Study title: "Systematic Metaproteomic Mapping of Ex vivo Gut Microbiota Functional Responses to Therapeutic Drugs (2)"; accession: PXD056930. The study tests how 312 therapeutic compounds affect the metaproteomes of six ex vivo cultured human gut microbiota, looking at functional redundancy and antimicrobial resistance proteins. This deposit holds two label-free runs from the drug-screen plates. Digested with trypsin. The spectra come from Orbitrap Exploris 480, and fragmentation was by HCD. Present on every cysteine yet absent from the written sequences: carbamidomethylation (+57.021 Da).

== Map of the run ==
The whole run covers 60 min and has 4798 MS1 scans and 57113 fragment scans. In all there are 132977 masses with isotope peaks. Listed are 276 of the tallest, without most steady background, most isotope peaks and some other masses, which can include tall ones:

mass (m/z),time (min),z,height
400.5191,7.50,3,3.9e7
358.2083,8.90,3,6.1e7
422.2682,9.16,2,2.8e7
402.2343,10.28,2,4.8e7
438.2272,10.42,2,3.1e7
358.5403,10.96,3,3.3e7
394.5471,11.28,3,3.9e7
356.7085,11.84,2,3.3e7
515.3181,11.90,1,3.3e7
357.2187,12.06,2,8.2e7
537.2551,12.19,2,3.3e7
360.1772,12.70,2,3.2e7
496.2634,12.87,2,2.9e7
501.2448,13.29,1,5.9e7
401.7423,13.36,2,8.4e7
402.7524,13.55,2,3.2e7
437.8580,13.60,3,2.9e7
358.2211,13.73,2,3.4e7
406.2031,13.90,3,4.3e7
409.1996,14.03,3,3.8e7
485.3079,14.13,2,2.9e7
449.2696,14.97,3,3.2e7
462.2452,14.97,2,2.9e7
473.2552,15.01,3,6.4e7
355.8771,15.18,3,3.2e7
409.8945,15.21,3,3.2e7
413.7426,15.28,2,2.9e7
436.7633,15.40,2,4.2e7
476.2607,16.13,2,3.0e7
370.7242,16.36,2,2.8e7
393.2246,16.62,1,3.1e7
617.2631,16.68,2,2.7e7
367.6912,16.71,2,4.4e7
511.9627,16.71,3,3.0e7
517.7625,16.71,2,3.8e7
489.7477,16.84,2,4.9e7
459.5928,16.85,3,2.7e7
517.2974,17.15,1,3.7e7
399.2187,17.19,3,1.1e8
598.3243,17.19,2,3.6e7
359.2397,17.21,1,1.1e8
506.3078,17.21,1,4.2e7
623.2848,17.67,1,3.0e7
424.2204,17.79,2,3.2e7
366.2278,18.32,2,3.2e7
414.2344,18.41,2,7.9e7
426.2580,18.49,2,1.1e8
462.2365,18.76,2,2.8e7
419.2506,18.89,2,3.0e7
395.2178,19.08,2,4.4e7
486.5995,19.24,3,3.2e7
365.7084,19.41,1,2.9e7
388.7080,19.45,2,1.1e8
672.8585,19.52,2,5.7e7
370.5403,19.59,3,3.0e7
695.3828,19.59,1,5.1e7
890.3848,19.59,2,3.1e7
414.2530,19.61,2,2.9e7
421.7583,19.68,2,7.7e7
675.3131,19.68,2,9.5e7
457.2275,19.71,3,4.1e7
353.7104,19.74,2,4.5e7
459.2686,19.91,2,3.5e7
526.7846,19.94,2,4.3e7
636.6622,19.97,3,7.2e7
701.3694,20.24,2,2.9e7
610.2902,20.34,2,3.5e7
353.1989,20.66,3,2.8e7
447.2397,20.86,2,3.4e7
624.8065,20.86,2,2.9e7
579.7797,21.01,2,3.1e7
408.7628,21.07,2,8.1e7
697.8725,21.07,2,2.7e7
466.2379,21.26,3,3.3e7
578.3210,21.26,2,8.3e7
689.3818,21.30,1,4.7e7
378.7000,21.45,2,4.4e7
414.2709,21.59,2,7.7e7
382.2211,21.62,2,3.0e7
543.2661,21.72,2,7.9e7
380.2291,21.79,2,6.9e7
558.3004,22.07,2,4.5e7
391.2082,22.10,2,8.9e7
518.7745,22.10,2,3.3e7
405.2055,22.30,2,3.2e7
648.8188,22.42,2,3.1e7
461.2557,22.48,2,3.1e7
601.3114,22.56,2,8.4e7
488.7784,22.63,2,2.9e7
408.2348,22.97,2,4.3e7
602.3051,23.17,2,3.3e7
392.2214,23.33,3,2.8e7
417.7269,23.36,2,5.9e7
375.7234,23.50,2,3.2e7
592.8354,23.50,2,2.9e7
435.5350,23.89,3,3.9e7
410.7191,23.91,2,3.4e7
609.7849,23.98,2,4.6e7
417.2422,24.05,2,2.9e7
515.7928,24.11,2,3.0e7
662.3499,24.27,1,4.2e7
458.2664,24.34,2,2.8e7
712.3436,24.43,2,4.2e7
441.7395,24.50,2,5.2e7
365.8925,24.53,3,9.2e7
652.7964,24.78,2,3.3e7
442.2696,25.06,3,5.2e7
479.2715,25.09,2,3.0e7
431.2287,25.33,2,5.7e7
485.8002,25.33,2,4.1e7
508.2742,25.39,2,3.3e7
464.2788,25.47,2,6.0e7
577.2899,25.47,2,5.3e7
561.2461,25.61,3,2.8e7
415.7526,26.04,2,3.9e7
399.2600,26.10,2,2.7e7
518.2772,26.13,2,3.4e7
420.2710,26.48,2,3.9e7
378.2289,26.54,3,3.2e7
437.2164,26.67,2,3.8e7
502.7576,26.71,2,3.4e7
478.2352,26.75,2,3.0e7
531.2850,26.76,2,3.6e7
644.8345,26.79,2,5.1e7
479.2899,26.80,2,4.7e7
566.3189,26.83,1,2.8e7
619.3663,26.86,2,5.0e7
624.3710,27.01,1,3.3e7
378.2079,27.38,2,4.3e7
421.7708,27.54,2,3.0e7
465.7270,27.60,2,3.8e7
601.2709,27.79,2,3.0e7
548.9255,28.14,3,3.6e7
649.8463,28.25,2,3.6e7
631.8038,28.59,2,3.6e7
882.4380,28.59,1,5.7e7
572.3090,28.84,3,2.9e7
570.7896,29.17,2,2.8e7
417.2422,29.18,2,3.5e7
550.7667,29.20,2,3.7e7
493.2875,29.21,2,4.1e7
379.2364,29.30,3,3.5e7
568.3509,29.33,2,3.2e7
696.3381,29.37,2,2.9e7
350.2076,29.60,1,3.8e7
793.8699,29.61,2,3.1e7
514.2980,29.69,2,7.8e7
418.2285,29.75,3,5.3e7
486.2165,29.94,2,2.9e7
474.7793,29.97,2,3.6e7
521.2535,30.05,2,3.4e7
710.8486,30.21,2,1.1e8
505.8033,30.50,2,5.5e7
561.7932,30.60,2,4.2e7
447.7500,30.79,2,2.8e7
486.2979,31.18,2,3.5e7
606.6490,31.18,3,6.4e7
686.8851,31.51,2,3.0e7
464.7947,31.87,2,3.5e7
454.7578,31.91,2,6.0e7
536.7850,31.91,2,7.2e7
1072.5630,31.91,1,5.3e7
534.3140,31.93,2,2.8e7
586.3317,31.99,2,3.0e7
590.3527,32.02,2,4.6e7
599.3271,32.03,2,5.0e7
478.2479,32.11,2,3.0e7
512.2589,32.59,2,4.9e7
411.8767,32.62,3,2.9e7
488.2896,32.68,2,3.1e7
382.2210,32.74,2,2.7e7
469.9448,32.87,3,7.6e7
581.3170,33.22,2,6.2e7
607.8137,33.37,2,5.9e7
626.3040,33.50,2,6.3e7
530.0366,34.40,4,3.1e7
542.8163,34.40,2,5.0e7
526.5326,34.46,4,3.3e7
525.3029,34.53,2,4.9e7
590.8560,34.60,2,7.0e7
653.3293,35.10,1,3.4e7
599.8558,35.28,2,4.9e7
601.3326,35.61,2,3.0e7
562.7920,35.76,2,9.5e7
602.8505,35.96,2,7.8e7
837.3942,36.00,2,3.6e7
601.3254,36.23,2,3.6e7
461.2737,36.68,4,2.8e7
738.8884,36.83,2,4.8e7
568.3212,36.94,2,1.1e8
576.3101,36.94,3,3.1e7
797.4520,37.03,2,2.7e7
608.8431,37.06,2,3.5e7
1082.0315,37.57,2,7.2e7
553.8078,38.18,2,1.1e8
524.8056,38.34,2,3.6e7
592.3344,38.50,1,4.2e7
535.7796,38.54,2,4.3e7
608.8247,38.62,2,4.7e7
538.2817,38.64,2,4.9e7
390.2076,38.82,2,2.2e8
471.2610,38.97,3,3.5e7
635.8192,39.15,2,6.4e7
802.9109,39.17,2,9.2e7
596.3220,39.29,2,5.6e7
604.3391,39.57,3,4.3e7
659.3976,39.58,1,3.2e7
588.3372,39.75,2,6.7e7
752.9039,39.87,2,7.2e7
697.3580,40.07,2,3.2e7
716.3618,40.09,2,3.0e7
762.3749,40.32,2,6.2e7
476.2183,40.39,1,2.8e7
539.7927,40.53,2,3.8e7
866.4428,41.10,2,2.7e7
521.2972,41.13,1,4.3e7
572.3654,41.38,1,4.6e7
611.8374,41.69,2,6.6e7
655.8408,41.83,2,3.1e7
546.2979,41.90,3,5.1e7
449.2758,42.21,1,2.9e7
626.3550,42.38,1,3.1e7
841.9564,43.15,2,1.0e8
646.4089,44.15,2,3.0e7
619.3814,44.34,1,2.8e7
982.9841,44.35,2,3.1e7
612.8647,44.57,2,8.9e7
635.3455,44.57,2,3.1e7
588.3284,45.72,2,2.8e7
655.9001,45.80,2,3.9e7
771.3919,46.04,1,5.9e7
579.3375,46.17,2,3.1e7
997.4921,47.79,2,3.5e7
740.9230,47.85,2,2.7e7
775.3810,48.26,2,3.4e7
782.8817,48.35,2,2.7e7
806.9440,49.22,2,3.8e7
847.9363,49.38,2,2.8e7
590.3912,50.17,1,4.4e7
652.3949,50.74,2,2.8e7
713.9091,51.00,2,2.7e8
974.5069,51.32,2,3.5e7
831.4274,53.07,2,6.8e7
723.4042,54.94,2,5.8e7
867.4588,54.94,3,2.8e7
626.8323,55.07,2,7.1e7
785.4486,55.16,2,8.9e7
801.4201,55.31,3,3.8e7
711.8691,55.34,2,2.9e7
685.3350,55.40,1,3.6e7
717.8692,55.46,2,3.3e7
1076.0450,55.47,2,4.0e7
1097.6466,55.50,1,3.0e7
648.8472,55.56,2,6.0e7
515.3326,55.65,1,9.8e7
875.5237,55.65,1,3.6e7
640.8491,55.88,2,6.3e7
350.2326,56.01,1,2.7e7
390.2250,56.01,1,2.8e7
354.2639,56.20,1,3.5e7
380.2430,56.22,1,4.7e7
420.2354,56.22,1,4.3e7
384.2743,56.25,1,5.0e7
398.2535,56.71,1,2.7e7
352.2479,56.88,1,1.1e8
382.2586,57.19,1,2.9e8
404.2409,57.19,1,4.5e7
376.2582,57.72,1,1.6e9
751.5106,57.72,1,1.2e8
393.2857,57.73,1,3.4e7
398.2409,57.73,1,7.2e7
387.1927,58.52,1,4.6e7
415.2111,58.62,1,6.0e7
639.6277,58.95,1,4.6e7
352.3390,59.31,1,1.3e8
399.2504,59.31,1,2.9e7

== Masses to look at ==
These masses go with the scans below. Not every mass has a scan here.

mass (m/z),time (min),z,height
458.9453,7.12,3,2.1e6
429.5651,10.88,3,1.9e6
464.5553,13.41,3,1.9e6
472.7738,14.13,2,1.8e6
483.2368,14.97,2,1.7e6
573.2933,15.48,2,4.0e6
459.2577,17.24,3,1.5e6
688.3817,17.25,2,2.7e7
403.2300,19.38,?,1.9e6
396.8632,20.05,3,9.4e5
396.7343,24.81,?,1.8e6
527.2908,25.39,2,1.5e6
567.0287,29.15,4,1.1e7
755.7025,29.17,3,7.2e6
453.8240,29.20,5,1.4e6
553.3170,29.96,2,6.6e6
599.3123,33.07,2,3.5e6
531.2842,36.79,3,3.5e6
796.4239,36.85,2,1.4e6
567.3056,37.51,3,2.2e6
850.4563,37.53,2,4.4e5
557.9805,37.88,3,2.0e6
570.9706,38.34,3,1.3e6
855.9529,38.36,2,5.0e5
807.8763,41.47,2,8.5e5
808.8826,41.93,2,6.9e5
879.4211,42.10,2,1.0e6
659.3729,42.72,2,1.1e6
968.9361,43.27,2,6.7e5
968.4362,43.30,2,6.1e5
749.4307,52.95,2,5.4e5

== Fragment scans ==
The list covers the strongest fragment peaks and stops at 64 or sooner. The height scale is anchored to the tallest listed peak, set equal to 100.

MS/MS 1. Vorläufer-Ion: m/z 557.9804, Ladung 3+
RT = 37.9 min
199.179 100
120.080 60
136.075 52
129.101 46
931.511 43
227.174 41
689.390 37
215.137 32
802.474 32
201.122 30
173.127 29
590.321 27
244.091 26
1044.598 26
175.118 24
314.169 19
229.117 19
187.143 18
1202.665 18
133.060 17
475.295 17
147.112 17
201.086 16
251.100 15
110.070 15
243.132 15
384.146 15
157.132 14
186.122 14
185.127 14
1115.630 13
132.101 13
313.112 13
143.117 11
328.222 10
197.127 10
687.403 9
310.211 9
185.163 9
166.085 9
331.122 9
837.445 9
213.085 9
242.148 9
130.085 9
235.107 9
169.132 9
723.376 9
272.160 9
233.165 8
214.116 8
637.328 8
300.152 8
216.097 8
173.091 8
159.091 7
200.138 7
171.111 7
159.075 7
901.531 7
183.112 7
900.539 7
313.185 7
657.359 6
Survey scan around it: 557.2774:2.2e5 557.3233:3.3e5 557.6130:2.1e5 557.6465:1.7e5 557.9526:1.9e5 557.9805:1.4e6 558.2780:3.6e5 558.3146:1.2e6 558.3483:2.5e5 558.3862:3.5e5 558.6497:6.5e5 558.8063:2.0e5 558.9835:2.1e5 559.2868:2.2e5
Fragment ions: 175.118 [y(1)]; 475.295 [y(4)]; 590.321 [y(5)]; 689.390 [y(6)]; 802.474 [y(7)]; 931.511 [y(8)]; 1044.598 [y(9)]; 1115.630 [y(10)]; 1202.665 [y(11)]; 723.376 [y(13)(2+)]; 227.174 [b(2)]; 199.179 [a(2)]; 272.160 [internal SAL]; 313.112 [internal DQS-H2O]; 314.169 [internal ALE]; 331.122 [internal DQS]
Peptide: LIDQSALEIVDTAKR - 99%

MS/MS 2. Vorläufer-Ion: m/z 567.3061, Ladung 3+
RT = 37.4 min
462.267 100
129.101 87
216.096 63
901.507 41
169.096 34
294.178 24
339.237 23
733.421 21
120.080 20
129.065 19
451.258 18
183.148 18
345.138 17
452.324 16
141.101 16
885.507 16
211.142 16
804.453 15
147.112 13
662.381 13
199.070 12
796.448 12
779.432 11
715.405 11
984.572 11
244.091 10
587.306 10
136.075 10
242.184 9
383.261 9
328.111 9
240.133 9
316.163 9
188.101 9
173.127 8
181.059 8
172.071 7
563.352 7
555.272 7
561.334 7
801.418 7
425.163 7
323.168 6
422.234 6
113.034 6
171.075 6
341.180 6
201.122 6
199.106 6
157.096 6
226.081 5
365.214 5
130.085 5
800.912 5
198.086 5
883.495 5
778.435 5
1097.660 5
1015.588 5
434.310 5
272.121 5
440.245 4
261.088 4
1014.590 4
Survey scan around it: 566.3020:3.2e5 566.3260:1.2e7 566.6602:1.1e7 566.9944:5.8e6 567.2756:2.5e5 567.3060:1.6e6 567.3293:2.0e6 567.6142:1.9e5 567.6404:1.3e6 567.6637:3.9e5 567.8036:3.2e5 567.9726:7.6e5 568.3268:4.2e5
Fragment ions: 587.306 [y(5)]; 715.405 [y(6)]; 885.507 [y(8)]; 984.572 [y(9)]; 1097.660 [y(10)]; 800.912 [y(15)(2+)]; 157.096 [b(2)]; 272.121 [b(3)]; 201.122 [y(2)-H2O]; 129.101 [a(2)]; 801.418 [y(15)(2+) iso1]
Peptide: VGDAMEIVGIKPDRLS - 95%

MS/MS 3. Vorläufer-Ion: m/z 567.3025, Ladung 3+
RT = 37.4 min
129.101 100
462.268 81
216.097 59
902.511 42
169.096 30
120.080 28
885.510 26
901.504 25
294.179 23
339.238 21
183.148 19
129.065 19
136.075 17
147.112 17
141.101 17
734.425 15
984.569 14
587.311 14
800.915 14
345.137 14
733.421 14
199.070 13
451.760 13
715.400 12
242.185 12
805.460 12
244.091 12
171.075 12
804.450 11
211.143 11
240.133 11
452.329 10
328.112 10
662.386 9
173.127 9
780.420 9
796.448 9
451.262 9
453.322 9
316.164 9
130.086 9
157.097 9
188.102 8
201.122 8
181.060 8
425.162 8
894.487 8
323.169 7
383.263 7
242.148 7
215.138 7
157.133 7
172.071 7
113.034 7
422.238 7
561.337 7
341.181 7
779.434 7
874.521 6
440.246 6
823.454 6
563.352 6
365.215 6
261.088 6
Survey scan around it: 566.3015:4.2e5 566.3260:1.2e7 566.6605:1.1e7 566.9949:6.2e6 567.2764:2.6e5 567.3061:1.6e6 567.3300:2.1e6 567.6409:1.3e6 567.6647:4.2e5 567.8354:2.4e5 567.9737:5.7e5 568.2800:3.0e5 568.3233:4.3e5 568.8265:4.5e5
The same precursor as scan 2 and at about the same time. Shared peaks include that scan's b(2), y(5), y(6), y(8), y(9) and y(15)(2+).
Fragment ions: 587.311 [y(5)]; 715.400 [y(6)]; 885.510 [y(8)]; 984.569 [y(9)]; 800.915 [y(15)(2+)]; 157.097 [b(2)]; 201.122 [y(2)-H2O]; 129.101 [a(2)]; 244.091 [internal GDA]; 339.238 [internal IKP]; 341.181 [internal KPD]; 383.263 [internal IVGI]
Peptide: VGDAMEIVGIKPDRLS - 80%

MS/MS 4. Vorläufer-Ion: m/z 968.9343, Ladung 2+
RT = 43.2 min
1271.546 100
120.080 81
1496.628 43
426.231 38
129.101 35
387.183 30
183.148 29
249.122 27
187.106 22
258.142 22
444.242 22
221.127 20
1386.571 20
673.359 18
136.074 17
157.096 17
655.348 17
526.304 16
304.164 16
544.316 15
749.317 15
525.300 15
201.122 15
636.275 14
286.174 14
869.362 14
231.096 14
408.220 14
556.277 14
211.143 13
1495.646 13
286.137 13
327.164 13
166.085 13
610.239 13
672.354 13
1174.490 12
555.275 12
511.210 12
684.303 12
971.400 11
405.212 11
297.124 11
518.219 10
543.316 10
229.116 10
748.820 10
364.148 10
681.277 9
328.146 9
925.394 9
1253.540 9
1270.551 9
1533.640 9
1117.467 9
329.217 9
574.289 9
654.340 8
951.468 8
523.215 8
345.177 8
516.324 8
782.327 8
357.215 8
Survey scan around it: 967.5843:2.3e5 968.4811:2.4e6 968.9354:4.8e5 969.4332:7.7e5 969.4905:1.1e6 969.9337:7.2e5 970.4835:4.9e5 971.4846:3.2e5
Fragment ions: 925.394 [y(7)]; 1496.628 [y(12)]; 748.820 [y(12)(2+)]; 231.096 [b(2)]; 328.146 [b(3)]; 1270.551 [b(11)]; 1253.540 [b(11)-NH3]; 136.074 [imm. Y]; 749.317 [y(12)(2+) iso1]
Peptide: TEPIPEDMVEQ[Deamidated]AEEYR - 25%

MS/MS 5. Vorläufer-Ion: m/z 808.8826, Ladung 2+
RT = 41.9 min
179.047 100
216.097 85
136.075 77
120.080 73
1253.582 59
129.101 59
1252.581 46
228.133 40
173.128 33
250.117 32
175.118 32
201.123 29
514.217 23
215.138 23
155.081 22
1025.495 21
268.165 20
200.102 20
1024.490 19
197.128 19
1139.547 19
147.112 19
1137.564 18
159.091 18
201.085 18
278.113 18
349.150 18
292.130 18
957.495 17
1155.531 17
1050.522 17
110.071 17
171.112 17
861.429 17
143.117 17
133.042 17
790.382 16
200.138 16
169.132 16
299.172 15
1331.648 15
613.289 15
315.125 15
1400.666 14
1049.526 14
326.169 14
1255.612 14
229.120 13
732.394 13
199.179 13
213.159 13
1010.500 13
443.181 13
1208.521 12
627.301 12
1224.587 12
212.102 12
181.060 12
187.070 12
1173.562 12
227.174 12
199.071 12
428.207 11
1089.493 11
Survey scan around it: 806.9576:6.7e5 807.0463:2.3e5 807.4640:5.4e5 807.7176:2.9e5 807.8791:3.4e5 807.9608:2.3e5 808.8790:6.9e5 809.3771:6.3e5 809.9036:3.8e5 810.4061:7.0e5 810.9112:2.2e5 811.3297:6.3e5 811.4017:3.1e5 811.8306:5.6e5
Fragment ions: 175.118 [y(1)]; 732.394 [y(6)]; 861.429 [y(7)]; 1024.490 [y(8)]; 1155.531 [y(9)]; 1252.581 [y(10)]; 216.097 [b(2)]; 199.071 [b(2)-NH3]; 120.080 [imm. F]; 136.075 [imm. Y]; 1025.495 [y(8) iso1]; 1253.582 [y(10) iso1]
Peptide: SQFPMYEVESIER at M+2 - 99%

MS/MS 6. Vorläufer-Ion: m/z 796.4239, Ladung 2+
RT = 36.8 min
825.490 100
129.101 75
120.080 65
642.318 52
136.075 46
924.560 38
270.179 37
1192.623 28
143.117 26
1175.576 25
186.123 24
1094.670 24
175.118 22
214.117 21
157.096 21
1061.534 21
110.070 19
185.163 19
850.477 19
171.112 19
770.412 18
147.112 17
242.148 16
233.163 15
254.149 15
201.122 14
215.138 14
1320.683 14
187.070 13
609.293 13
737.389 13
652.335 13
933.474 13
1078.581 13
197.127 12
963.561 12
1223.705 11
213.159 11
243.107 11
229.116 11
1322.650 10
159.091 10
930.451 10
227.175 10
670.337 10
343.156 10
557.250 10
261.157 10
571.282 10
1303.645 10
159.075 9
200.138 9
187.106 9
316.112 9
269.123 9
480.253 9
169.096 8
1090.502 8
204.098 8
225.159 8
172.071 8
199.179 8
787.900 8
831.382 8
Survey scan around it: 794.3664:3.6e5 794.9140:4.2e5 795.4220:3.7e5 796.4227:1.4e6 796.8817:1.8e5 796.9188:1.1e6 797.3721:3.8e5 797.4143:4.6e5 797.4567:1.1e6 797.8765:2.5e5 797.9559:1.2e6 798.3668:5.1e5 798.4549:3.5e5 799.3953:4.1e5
Fragment ions: 175.118 [y(1)]; 480.253 [y(4)]; 609.293 [y(5)]; 737.389 [y(6)]; 850.477 [y(7)]; 963.561 [y(8)]; 1078.581 [y(9)]; 1192.623 [y(10)]; 1320.683 [y(11)]; 159.075 [b(2)]; 1303.645 [y(11)-NH3]; 652.335 [y(11)-NH3(2+)]; 254.149 [b(3)-H2O]; 787.900 [precursor-NH3(2+)]; 343.156 [internal NDI]; 136.075 [imm. Y]
Peptide: GTIQNDILKEYAAR - 99%

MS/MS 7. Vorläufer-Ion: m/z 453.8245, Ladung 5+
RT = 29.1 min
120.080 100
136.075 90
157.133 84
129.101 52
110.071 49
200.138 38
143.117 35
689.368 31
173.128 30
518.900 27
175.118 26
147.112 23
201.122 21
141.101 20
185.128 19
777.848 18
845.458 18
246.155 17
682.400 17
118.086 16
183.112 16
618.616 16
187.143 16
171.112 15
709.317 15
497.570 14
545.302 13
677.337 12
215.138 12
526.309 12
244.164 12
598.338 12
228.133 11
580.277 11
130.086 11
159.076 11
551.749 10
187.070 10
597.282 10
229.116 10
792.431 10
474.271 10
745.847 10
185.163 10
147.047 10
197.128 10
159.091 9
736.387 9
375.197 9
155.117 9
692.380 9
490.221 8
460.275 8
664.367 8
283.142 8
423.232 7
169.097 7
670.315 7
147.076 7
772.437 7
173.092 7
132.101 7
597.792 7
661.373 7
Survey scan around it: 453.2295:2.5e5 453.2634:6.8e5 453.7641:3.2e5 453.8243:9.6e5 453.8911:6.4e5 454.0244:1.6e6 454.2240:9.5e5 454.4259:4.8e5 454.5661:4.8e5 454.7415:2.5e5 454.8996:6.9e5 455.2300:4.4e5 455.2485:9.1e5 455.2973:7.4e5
Fragment ions: 175.118 [y(1)]; 246.155 [y(2)]; 375.197 [y(3)]; 490.221 [y(4)]; 551.749 [y(9)(2+)]; 709.317 [y(12)(2+)]; 777.848 [y(13)(2+)]; 518.900 [y(13)(3+)]; 580.277 [y(15)(3+)]; 618.616 [y(16)(3+)]; 185.128 [b(2)]; 745.847 [y(13)-CH4SO(2+)]; 157.133 [a(2)]; 110.071 [imm. H]
Peptide: ALNLDAIHDTVHEM[Oxidation]AKDEAR - 99%

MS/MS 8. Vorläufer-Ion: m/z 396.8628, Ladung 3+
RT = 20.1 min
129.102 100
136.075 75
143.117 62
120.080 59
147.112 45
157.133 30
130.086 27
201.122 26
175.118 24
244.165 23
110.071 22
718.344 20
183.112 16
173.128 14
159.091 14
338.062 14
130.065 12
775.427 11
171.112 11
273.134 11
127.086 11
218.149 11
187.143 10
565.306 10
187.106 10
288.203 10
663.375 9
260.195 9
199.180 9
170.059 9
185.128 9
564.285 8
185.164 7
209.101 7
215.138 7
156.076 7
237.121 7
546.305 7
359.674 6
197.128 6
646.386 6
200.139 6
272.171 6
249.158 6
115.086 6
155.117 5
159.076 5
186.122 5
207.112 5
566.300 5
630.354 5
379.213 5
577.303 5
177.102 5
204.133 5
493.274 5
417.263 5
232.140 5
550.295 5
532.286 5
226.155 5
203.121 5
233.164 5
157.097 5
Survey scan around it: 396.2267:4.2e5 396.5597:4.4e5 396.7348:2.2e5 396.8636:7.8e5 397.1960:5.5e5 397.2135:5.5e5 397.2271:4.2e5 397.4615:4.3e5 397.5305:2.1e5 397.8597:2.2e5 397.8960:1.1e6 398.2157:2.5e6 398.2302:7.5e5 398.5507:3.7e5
Fragment ions: 175.118 [y(1)]; 232.140 [y(2)]; 546.305 [y(5)]; 718.344 [y(7)]; 359.674 [y(7)(2+)]; 171.112 [b(2)]; 143.117 [a(2)]; 159.091 [imm. W]
Peptide: GINWGDEGKGR - 80%

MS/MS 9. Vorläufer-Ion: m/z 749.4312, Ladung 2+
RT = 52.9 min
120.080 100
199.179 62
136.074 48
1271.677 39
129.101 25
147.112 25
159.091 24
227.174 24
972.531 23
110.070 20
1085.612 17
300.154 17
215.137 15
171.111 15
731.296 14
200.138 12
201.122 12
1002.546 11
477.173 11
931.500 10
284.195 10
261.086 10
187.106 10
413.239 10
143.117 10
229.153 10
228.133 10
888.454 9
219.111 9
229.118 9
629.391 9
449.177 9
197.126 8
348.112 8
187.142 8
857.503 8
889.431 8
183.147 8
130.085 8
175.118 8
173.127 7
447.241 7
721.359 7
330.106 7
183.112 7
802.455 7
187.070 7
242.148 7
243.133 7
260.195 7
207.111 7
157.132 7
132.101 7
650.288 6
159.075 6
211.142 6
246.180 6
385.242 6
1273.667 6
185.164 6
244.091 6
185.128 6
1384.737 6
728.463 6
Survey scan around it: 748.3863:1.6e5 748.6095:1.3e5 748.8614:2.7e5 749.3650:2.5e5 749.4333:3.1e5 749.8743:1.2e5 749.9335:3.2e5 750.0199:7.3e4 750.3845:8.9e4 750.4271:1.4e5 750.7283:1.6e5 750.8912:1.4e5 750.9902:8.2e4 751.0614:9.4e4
Fragment ions: 147.112 [y(1)]; 260.195 [y(2)]; 629.391 [y(5)]; 728.463 [y(6)]; 857.503 [y(7)]; 972.531 [y(8)]; 1085.612 [y(9)]; 1271.677 [y(11)]; 227.174 [b(2)]; 284.195 [b(3)]; 413.239 [b(4)]; 129.101 [y(1)-H2O]; 130.085 [y(1)-NH3]; 199.179 [a(2)]; 385.242 [a(4)]; 300.154 [internal LGE]
Peptide: ILGELDEVQQLLK - 99%

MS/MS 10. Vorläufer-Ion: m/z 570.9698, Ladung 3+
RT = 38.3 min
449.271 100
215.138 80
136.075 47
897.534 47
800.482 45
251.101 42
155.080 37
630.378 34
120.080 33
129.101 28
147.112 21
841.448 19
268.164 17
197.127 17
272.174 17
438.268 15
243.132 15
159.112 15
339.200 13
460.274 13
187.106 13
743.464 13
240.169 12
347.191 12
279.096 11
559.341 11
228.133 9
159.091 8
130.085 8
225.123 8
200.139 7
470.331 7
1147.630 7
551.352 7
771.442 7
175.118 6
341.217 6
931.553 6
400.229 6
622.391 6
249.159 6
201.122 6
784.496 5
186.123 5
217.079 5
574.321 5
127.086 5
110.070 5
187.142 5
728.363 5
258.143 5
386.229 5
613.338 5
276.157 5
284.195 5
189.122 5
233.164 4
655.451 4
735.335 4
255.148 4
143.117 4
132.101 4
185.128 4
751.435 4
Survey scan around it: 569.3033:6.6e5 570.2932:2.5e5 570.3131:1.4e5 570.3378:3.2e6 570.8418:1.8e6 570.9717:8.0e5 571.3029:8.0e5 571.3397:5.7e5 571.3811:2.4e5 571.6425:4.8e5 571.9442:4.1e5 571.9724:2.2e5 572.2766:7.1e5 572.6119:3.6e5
Fragment ions: 147.112 [y(1)]; 187.142 [y(3)(2+)]; 470.331 [y(4)]; 655.451 [y(6)]; 784.496 [y(7)]; 931.553 [y(8)]; 1147.630 [y(10)]; 574.321 [y(10)(2+)]; 279.096 [b(2)]; 129.101 [y(1)-H2O]; 130.085 [y(1)-NH3]; 251.101 [a(2)]; 120.080 [imm. F]; 136.075 [imm. Y]
Peptide: DYVSVSEFEGKPILK - 99%

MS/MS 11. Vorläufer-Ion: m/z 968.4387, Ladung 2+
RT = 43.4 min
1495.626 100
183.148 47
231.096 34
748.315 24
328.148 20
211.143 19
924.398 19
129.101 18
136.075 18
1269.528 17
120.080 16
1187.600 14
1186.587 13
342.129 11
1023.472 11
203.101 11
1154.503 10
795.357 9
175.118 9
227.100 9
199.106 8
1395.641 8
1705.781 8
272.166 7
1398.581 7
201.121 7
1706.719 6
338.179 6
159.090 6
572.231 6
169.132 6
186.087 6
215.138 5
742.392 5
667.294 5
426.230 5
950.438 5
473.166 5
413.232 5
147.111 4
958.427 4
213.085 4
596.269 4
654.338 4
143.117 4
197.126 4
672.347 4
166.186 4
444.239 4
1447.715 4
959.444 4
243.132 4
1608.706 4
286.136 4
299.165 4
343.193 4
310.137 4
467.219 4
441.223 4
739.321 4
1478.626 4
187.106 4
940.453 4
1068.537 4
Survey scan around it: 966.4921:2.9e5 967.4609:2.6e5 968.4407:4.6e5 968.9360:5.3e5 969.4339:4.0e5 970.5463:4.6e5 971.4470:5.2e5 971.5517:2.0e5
Fragment ions: 175.118 [y(1)]; 338.179 [y(2)]; 467.219 [y(3)]; 596.269 [y(4)]; 667.294 [y(5)]; 795.357 [y(6)]; 924.398 [y(7)]; 1023.472 [y(8)]; 1154.503 [y(9)]; 1269.528 [y(10)]; 1398.581 [y(11)]; 1495.626 [y(12)]; 748.315 [y(12)(2+)]; 1608.706 [y(13)]; 231.096 [b(2)]; 328.148 [b(3)]; 213.085 [b(2)-H2O]; 310.137 [b(3)-H2O]; 203.101 [a(2)]; 183.148 [internal PI-CO]; 199.106 [internal EP-CO]; 211.143 [internal PI]; 227.100 [internal EP]; 342.129 [internal PED]; 473.166 [internal PEDM]; 572.231 [internal PEDMV]; 136.075 [imm. Y]
Peptide: TEPIPEDMVEQAEEYR - 99%

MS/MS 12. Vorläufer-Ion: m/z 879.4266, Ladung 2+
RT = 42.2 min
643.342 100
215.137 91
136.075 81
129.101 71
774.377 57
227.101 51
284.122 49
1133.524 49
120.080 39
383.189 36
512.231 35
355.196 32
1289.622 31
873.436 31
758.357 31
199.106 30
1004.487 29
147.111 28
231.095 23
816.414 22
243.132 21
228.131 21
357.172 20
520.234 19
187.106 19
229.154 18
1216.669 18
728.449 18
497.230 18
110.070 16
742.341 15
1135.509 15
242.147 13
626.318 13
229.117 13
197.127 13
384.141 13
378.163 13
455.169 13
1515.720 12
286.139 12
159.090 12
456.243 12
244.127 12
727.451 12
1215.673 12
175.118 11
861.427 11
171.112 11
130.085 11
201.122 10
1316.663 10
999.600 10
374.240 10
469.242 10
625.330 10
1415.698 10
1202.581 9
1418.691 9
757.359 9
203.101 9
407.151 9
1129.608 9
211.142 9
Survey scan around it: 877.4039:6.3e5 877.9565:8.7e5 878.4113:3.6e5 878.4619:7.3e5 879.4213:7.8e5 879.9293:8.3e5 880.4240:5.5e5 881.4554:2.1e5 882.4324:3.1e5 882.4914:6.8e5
Fragment ions: 147.111 [y(1)]; 374.240 [y(3)]; 643.342 [y(6)]; 774.377 [y(7)]; 873.436 [y(8)]; 1004.487 [y(9)]; 1133.524 [y(10)]; 1289.622 [y(12)]; 1418.691 [y(13)]; 1515.720 [y(14)]; 758.357 [y(14)(2+)]; 243.132 [b(2)]; 625.330 [b(6)]; 129.101 [y(1)-H2O]; 130.085 [y(1)-NH3]; 626.318 [y(6)-NH3]; 757.359 [y(7)-NH3]; 215.137 [a(2)]; 284.122 [internal PEG]; 286.139 [internal EGV]; 383.189 [internal PEGV]; 497.230 [internal PGDNI]; 512.231 [internal PEGVE]
Peptide: ELPEGVEMVMPGDNIK - 99%

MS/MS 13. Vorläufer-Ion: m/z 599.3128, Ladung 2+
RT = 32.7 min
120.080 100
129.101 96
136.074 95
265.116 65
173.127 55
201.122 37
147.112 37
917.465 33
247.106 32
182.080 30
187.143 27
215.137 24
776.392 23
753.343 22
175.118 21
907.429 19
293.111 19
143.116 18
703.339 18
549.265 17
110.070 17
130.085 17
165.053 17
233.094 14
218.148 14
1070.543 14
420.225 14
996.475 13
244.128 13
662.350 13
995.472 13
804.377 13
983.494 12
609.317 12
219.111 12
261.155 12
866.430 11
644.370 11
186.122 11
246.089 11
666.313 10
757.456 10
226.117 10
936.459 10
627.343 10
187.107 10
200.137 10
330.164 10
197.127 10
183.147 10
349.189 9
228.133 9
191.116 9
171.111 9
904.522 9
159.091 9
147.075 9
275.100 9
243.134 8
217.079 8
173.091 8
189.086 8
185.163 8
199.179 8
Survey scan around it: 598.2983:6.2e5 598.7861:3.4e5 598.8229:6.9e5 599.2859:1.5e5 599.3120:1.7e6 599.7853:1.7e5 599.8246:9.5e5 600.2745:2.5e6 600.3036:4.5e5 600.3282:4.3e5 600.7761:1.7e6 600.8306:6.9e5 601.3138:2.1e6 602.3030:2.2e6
Fragment ions: none
Peptide: no peptide assigned

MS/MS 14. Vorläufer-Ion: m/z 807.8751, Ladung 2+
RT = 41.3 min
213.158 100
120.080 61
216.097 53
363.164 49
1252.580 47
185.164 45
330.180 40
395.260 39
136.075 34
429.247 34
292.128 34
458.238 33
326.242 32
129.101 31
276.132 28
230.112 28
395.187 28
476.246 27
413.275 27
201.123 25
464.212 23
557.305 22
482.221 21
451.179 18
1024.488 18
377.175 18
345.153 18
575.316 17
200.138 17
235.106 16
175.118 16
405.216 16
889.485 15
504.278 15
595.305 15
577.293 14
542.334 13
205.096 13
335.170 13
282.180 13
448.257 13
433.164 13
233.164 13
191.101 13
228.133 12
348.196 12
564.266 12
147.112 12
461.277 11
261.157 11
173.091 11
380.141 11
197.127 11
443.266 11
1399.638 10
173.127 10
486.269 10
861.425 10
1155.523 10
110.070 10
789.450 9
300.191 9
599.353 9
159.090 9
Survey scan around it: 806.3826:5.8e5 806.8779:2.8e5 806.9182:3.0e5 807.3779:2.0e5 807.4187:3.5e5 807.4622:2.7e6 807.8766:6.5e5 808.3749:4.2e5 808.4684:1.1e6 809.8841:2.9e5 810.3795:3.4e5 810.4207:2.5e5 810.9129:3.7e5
Fragment ions: 175.118 [y(1)]; 504.278 [y(4)]; 861.425 [y(7)]; 1024.488 [y(8)]; 1155.523 [y(9)]; 1252.580 [y(10)]; 1399.638 [y(11)]; 216.097 [b(2)]; 363.164 [b(3)]; 486.269 [y(4)-H2O]; 345.153 [b(3)-H2O]; 335.170 [a(3)]; 120.080 [imm. F]; 136.075 [imm. Y]
Peptide: SQFPMYEVESIER - 99%

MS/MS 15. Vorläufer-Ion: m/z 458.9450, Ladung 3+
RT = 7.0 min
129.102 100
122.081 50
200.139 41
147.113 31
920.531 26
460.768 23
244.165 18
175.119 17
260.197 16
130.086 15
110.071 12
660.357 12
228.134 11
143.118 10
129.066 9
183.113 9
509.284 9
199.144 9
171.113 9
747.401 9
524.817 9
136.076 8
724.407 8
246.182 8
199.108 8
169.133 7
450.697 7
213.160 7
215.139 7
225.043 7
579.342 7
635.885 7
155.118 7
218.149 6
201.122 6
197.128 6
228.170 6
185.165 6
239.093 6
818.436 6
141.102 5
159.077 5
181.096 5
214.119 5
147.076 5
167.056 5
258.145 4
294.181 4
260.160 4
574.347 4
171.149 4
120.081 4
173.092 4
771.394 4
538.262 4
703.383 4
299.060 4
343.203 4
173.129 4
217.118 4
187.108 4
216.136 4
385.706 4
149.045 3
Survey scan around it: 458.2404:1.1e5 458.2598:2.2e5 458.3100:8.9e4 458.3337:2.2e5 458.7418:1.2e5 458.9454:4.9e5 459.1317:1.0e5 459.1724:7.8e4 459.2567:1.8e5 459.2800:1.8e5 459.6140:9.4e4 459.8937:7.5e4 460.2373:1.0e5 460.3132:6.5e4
Fragment ions: 147.113 [y(1)]; 218.149 [y(2)]; 509.284 [y(5)]; 724.407 [y(7)]; 920.531 [y(9)]; 460.768 [y(9)(2+)]; 524.817 [y(10)(2+)]; 574.347 [y(11)(2+)]; 228.134 [b(2)]; 579.342 [b(11)(2+)]; 129.102 [y(1)-H2O]; 130.086 [y(1)-NH3]; 201.122 [y(2)-NH3]; 200.139 [a(2)]; 110.071 [imm. H]
Peptide: NIVKPVSKGPHAK - 99%

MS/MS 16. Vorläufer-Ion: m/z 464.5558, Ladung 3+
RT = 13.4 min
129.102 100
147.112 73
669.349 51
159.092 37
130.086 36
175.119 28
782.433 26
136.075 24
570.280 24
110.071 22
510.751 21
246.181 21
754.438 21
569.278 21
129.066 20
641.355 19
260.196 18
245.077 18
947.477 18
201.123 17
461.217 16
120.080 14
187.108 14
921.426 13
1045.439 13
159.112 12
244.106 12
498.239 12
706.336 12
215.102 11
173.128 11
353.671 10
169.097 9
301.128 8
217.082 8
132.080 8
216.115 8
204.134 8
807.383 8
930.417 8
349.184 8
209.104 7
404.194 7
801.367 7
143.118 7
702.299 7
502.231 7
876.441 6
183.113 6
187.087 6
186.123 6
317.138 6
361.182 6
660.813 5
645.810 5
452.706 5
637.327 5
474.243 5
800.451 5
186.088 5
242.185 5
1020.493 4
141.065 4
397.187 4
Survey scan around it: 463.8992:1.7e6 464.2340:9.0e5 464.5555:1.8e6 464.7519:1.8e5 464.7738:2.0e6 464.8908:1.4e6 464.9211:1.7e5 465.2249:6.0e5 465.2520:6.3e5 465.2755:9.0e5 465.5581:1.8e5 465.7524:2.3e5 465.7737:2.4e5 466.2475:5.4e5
Fragment ions: 175.119 [y(1)]; 361.182 [y(3)]; 498.239 [y(4)]; 569.278 [y(5)]; 706.336 [y(6)]; 353.671 [y(6)(2+)]; 807.383 [y(7)]; 404.194 [y(7)(2+)]; 921.426 [y(8)]; 461.217 [y(8)(2+)]; 1020.493 [y(9)]; 510.751 [y(9)(2+)]; 660.813 [y(12)(2+)]; 129.066 [b(2)]; 186.088 [b(3)]; 452.706 [y(8)-NH3(2+)]; 301.128 [internal GGW]; 110.071 [imm. H]; 159.092 [imm. W]
Peptide: AGGWVNTHAHADR - 99%

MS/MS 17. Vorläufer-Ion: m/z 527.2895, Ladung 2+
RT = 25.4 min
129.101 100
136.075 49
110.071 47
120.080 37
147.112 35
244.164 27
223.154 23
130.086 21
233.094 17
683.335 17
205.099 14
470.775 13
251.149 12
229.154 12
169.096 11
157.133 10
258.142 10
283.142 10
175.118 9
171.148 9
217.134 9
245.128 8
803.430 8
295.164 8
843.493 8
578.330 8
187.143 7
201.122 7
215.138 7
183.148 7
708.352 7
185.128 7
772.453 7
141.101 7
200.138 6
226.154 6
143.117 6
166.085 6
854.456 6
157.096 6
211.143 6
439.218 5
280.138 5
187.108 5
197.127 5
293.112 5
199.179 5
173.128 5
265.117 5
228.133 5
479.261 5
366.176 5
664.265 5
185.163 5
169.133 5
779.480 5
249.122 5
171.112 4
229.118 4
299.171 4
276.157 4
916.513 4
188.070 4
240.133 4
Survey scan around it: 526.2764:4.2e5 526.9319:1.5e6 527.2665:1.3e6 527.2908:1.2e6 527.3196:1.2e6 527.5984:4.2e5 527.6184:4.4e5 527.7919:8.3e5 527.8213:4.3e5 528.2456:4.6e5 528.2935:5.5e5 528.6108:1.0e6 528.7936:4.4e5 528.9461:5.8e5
Fragment ions: 147.112 [y(1)]; 244.164 [y(2)]; 803.430 [y(7)]; 916.513 [y(8)]; 251.149 [b(2)]; 366.176 [b(3)]; 479.261 [b(4)]; 240.133 [b(4)(2+)]; 578.330 [b(5)]; 129.101 [y(1)-H2O]; 130.086 [y(1)-NH3]; 226.154 [y(2)-H2O]; 223.154 [a(2)]; 110.071 [imm. H]
Peptide: HIDLVMTPK - 99%

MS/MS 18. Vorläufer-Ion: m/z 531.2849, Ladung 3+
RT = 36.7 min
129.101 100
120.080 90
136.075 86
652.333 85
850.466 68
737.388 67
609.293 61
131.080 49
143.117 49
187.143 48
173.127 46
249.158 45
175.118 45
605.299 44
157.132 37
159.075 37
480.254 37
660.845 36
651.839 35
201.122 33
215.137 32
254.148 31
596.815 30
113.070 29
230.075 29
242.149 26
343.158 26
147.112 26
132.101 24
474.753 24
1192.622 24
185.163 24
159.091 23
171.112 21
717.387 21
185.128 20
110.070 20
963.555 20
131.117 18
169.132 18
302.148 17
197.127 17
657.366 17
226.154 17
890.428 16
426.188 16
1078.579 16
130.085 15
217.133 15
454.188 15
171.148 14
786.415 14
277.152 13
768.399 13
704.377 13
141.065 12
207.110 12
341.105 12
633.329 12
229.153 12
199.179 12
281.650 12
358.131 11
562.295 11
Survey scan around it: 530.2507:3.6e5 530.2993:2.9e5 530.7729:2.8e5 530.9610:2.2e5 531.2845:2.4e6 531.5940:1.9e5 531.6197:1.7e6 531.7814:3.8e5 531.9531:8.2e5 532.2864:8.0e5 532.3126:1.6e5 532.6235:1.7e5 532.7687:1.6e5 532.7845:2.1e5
Same neutral mass as scan 6, in a different charge state and at about the same time. Recurring here: that scan's y(1), y(4), y(5), y(6), y(7), y(8), y(9) and y(10).
Fragment ions: 175.118 [y(1)]; 480.254 [y(4)]; 609.293 [y(5)]; 737.388 [y(6)]; 850.466 [y(7)]; 963.555 [y(8)]; 1078.579 [y(9)]; 1192.622 [y(10)]; 596.815 [y(10)(2+)]; 660.845 [y(11)(2+)]; 717.387 [y(12)(2+)]; 159.075 [b(2)]; 651.839 [y(11)-H2O(2+)]; 652.333 [y(11)-NH3(2+)]; 141.065 [b(2)-H2O]; 254.148 [b(3)-H2O]; 131.080 [a(2)]; 343.158 [internal NDI]; 358.131 [internal QND]; 136.075 [imm. Y]
Peptide: GTIQNDILKEYAAR - 99%

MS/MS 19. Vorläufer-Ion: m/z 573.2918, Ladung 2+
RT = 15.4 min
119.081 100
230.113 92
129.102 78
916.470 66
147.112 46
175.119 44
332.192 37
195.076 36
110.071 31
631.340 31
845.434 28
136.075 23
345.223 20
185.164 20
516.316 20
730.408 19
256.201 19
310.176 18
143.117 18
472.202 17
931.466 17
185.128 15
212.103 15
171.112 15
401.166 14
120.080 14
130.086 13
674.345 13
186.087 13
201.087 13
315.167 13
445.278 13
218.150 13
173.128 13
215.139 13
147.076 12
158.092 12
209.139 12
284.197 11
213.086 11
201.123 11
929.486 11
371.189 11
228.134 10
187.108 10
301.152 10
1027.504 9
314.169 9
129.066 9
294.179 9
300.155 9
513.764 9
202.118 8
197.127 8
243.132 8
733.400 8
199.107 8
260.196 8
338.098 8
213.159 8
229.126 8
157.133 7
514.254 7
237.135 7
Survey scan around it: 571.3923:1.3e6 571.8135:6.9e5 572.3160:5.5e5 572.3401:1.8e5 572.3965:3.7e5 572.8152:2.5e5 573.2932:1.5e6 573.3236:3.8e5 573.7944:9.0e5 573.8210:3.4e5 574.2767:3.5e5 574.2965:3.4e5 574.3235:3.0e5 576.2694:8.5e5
Fragment ions: 147.112 [y(1)]; 243.132 [b(2)]; 300.155 [b(3)]; 371.189 [b(4)]; 129.102 [y(1)-H2O]; 130.086 [y(1)-NH3]; 215.139 [a(2)]
Peptide: ELGADVNAQTK - 35% / AIDALHGYER at M+1 - 5%
The fragments do not clearly separate these candidates.

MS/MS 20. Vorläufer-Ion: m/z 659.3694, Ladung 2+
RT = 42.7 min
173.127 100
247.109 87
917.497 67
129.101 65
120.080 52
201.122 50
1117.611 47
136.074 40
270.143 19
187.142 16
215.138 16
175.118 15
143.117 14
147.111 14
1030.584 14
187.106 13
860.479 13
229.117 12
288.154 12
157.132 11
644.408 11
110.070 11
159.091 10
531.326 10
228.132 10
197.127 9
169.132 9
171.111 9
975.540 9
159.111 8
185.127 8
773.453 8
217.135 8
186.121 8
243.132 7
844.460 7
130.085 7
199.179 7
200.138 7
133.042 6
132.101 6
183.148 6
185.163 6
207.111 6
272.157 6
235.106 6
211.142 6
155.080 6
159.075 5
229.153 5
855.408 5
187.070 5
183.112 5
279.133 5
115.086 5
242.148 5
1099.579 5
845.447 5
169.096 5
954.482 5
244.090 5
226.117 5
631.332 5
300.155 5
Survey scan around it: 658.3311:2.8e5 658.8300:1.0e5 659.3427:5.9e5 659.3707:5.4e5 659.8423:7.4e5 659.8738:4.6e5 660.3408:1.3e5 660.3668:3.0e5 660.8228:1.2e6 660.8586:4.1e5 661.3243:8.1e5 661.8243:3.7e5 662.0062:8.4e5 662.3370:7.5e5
Fragment ions: 175.118 [y(1)]; 531.326 [y(5)]; 644.408 [y(6)]; 773.453 [y(7)]; 860.479 [y(8)]; 917.497 [y(9)]; 1030.584 [y(10)]; 1117.611 [y(11)]; 201.122 [b(2)]; 288.154 [b(3)]; 183.112 [b(2)-H2O]; 270.143 [b(3)-H2O]; 173.127 [a(2)]
Peptide: TVSLGSELSGIVR - 99%

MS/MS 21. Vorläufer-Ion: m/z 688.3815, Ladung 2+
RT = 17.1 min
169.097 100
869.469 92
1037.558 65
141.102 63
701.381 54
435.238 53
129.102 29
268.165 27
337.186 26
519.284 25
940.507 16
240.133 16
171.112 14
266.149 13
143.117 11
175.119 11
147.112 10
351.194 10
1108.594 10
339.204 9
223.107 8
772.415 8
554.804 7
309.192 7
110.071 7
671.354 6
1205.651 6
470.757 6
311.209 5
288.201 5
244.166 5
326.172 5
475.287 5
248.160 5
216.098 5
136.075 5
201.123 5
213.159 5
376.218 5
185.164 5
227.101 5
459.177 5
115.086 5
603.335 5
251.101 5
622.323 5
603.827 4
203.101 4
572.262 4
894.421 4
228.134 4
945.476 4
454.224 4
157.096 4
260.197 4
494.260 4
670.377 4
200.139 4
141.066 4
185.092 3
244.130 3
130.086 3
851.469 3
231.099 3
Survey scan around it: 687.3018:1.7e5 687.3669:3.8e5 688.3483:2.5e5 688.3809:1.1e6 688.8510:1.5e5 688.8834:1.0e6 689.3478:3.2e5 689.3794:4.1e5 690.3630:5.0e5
Fragment ions: 147.112 [y(1)]; 248.160 [y(2)]; 376.218 [y(3)]; 475.287 [y(4)]; 701.381 [y(6)]; 772.415 [y(7)]; 869.469 [y(8)]; 435.238 [y(8)(2+)]; 940.507 [y(9)]; 470.757 [y(9)(2+)]; 1037.558 [y(10)]; 519.284 [y(10)(2+)]; 1108.594 [y(11)]; 554.804 [y(11)(2+)]; 1205.651 [y(12)]; 603.335 [y(12)(2+)]; 171.112 [b(2)]; 268.165 [b(3)]; 339.204 [b(4)]; 129.102 [y(1)-H2O]; 130.086 [y(1)-NH3]; 851.469 [y(8)-H2O]; 143.117 [a(2)]; 311.209 [a(4)]; 141.102 [internal AP-CO]; 169.097 [internal AP]; 200.139 [internal VQ-CO]; 227.101 [internal PE]; 228.134 [internal VQ]; 240.133 [internal APA]; 266.149 [internal PAP]; 326.172 [internal PEV]; 337.186 [internal APAP]; 494.260 [internal PAPEV]
Peptide: VAPAPAPAPEVQTK - 99%

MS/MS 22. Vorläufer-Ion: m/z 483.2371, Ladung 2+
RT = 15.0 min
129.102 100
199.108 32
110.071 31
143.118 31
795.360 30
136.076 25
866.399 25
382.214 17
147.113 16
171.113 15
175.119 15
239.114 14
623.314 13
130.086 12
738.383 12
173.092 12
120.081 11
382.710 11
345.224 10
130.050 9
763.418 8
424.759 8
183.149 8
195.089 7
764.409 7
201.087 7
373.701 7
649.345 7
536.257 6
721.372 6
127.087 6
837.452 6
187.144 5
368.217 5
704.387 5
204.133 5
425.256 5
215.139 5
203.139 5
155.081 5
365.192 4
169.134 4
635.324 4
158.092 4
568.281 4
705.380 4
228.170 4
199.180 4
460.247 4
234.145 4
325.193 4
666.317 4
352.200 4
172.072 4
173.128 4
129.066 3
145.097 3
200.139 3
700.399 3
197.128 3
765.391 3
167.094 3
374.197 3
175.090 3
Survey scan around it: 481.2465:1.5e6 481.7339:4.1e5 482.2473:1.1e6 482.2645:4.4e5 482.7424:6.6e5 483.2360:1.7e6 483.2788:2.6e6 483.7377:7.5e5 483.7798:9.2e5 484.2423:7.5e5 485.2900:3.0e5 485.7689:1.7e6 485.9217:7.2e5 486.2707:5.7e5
Fragment ions: 175.119 [y(1)]; 345.224 [y(3)]; 460.247 [y(4)]; 623.314 [y(5)]; 795.360 [y(7)]; 866.399 [y(8)]; 171.113 [b(2)]; 158.092 [y(1)-NH3]; 143.118 [a(2)]; 200.139 [a(3)]; 136.076 [imm. Y]
Peptide: VAGDYDAVR - 98%

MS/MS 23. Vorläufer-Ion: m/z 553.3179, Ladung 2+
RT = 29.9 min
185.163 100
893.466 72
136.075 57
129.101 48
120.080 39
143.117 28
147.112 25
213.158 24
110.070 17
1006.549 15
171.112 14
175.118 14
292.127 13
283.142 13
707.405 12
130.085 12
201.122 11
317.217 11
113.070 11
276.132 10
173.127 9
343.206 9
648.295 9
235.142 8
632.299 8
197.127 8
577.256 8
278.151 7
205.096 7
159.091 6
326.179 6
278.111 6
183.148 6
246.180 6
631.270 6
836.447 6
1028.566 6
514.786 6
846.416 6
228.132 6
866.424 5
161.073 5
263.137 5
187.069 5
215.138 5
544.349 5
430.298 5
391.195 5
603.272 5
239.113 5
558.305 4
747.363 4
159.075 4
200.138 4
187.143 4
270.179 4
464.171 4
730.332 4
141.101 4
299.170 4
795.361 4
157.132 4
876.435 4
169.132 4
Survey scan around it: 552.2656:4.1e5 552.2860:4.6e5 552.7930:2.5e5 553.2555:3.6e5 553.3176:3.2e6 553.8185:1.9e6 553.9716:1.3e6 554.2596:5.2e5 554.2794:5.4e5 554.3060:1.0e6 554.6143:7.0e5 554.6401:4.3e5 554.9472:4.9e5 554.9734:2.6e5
Fragment ions: 147.112 [y(1)]; 246.180 [y(2)]; 317.217 [y(3)]; 430.298 [y(4)]; 707.405 [y(6)]; 836.447 [y(7)]; 893.466 [y(8)]; 1006.549 [y(9)]; 213.158 [b(2)]; 270.179 [b(3)]; 129.101 [y(1)-H2O]; 130.085 [y(1)-NH3]; 876.435 [y(8)-NH3]; 185.163 [a(2)]; 143.117 [internal LG-CO]; 159.075 [internal GE-CO]; 171.112 [internal LG]; 187.069 [internal GE]; 200.138 [internal NL-CO]; 228.132 [internal NL]; 278.111 [internal YN]; 299.170 [internal NLA]; 391.195 [internal YNL]; 136.075 [imm. Y]
Peptide: VLGEYNLAVK - 99%

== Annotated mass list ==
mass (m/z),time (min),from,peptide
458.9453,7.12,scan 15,NIVKPVSKGPHAK
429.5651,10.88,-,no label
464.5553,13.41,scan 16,AGGWVNTHAHADR
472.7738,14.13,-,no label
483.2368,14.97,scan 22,VAGDYDAVR
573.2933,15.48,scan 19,ELGADVNAQTK (only a guess)
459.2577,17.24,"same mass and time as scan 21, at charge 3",VAPAPAPAPEVQTK
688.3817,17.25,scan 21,VAPAPAPAPEVQTK
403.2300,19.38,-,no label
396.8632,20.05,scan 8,GINWGDEGKGR (uncertain)
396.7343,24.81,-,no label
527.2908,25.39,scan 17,HIDLVMTPK
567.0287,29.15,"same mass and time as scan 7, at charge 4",ALNLDAIHDTVHEM[Oxidation]AKDEAR
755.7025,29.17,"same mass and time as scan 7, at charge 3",ALNLDAIHDTVHEM[Oxidation]AKDEAR
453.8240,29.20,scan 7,ALNLDAIHDTVHEM[Oxidation]AKDEAR
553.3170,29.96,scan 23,VLGEYNLAVK
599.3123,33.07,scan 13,no label
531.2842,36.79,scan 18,GTIQNDILKEYAAR
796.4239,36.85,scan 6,GTIQNDILKEYAAR
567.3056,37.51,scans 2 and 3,VGDAMEIVGIKPDRLS
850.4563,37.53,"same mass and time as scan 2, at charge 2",VGDAMEIVGIKPDRLS
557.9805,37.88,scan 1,LIDQSALEIVDTAKR
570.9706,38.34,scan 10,DYVSVSEFEGKPILK
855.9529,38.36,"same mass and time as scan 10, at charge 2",DYVSVSEFEGKPILK
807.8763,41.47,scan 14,SQFPMYEVESIER
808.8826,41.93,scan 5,SQFPMYEVESIER at M+2
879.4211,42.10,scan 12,ELPEGVEMVMPGDNIK
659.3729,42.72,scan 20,TVSLGSELSGIVR
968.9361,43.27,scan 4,TEPIPEDMVEQ[Deamidated]AEEYR (only a guess)
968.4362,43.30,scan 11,TEPIPEDMVEQAEEYR
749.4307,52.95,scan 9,ILGELDEVQQLLK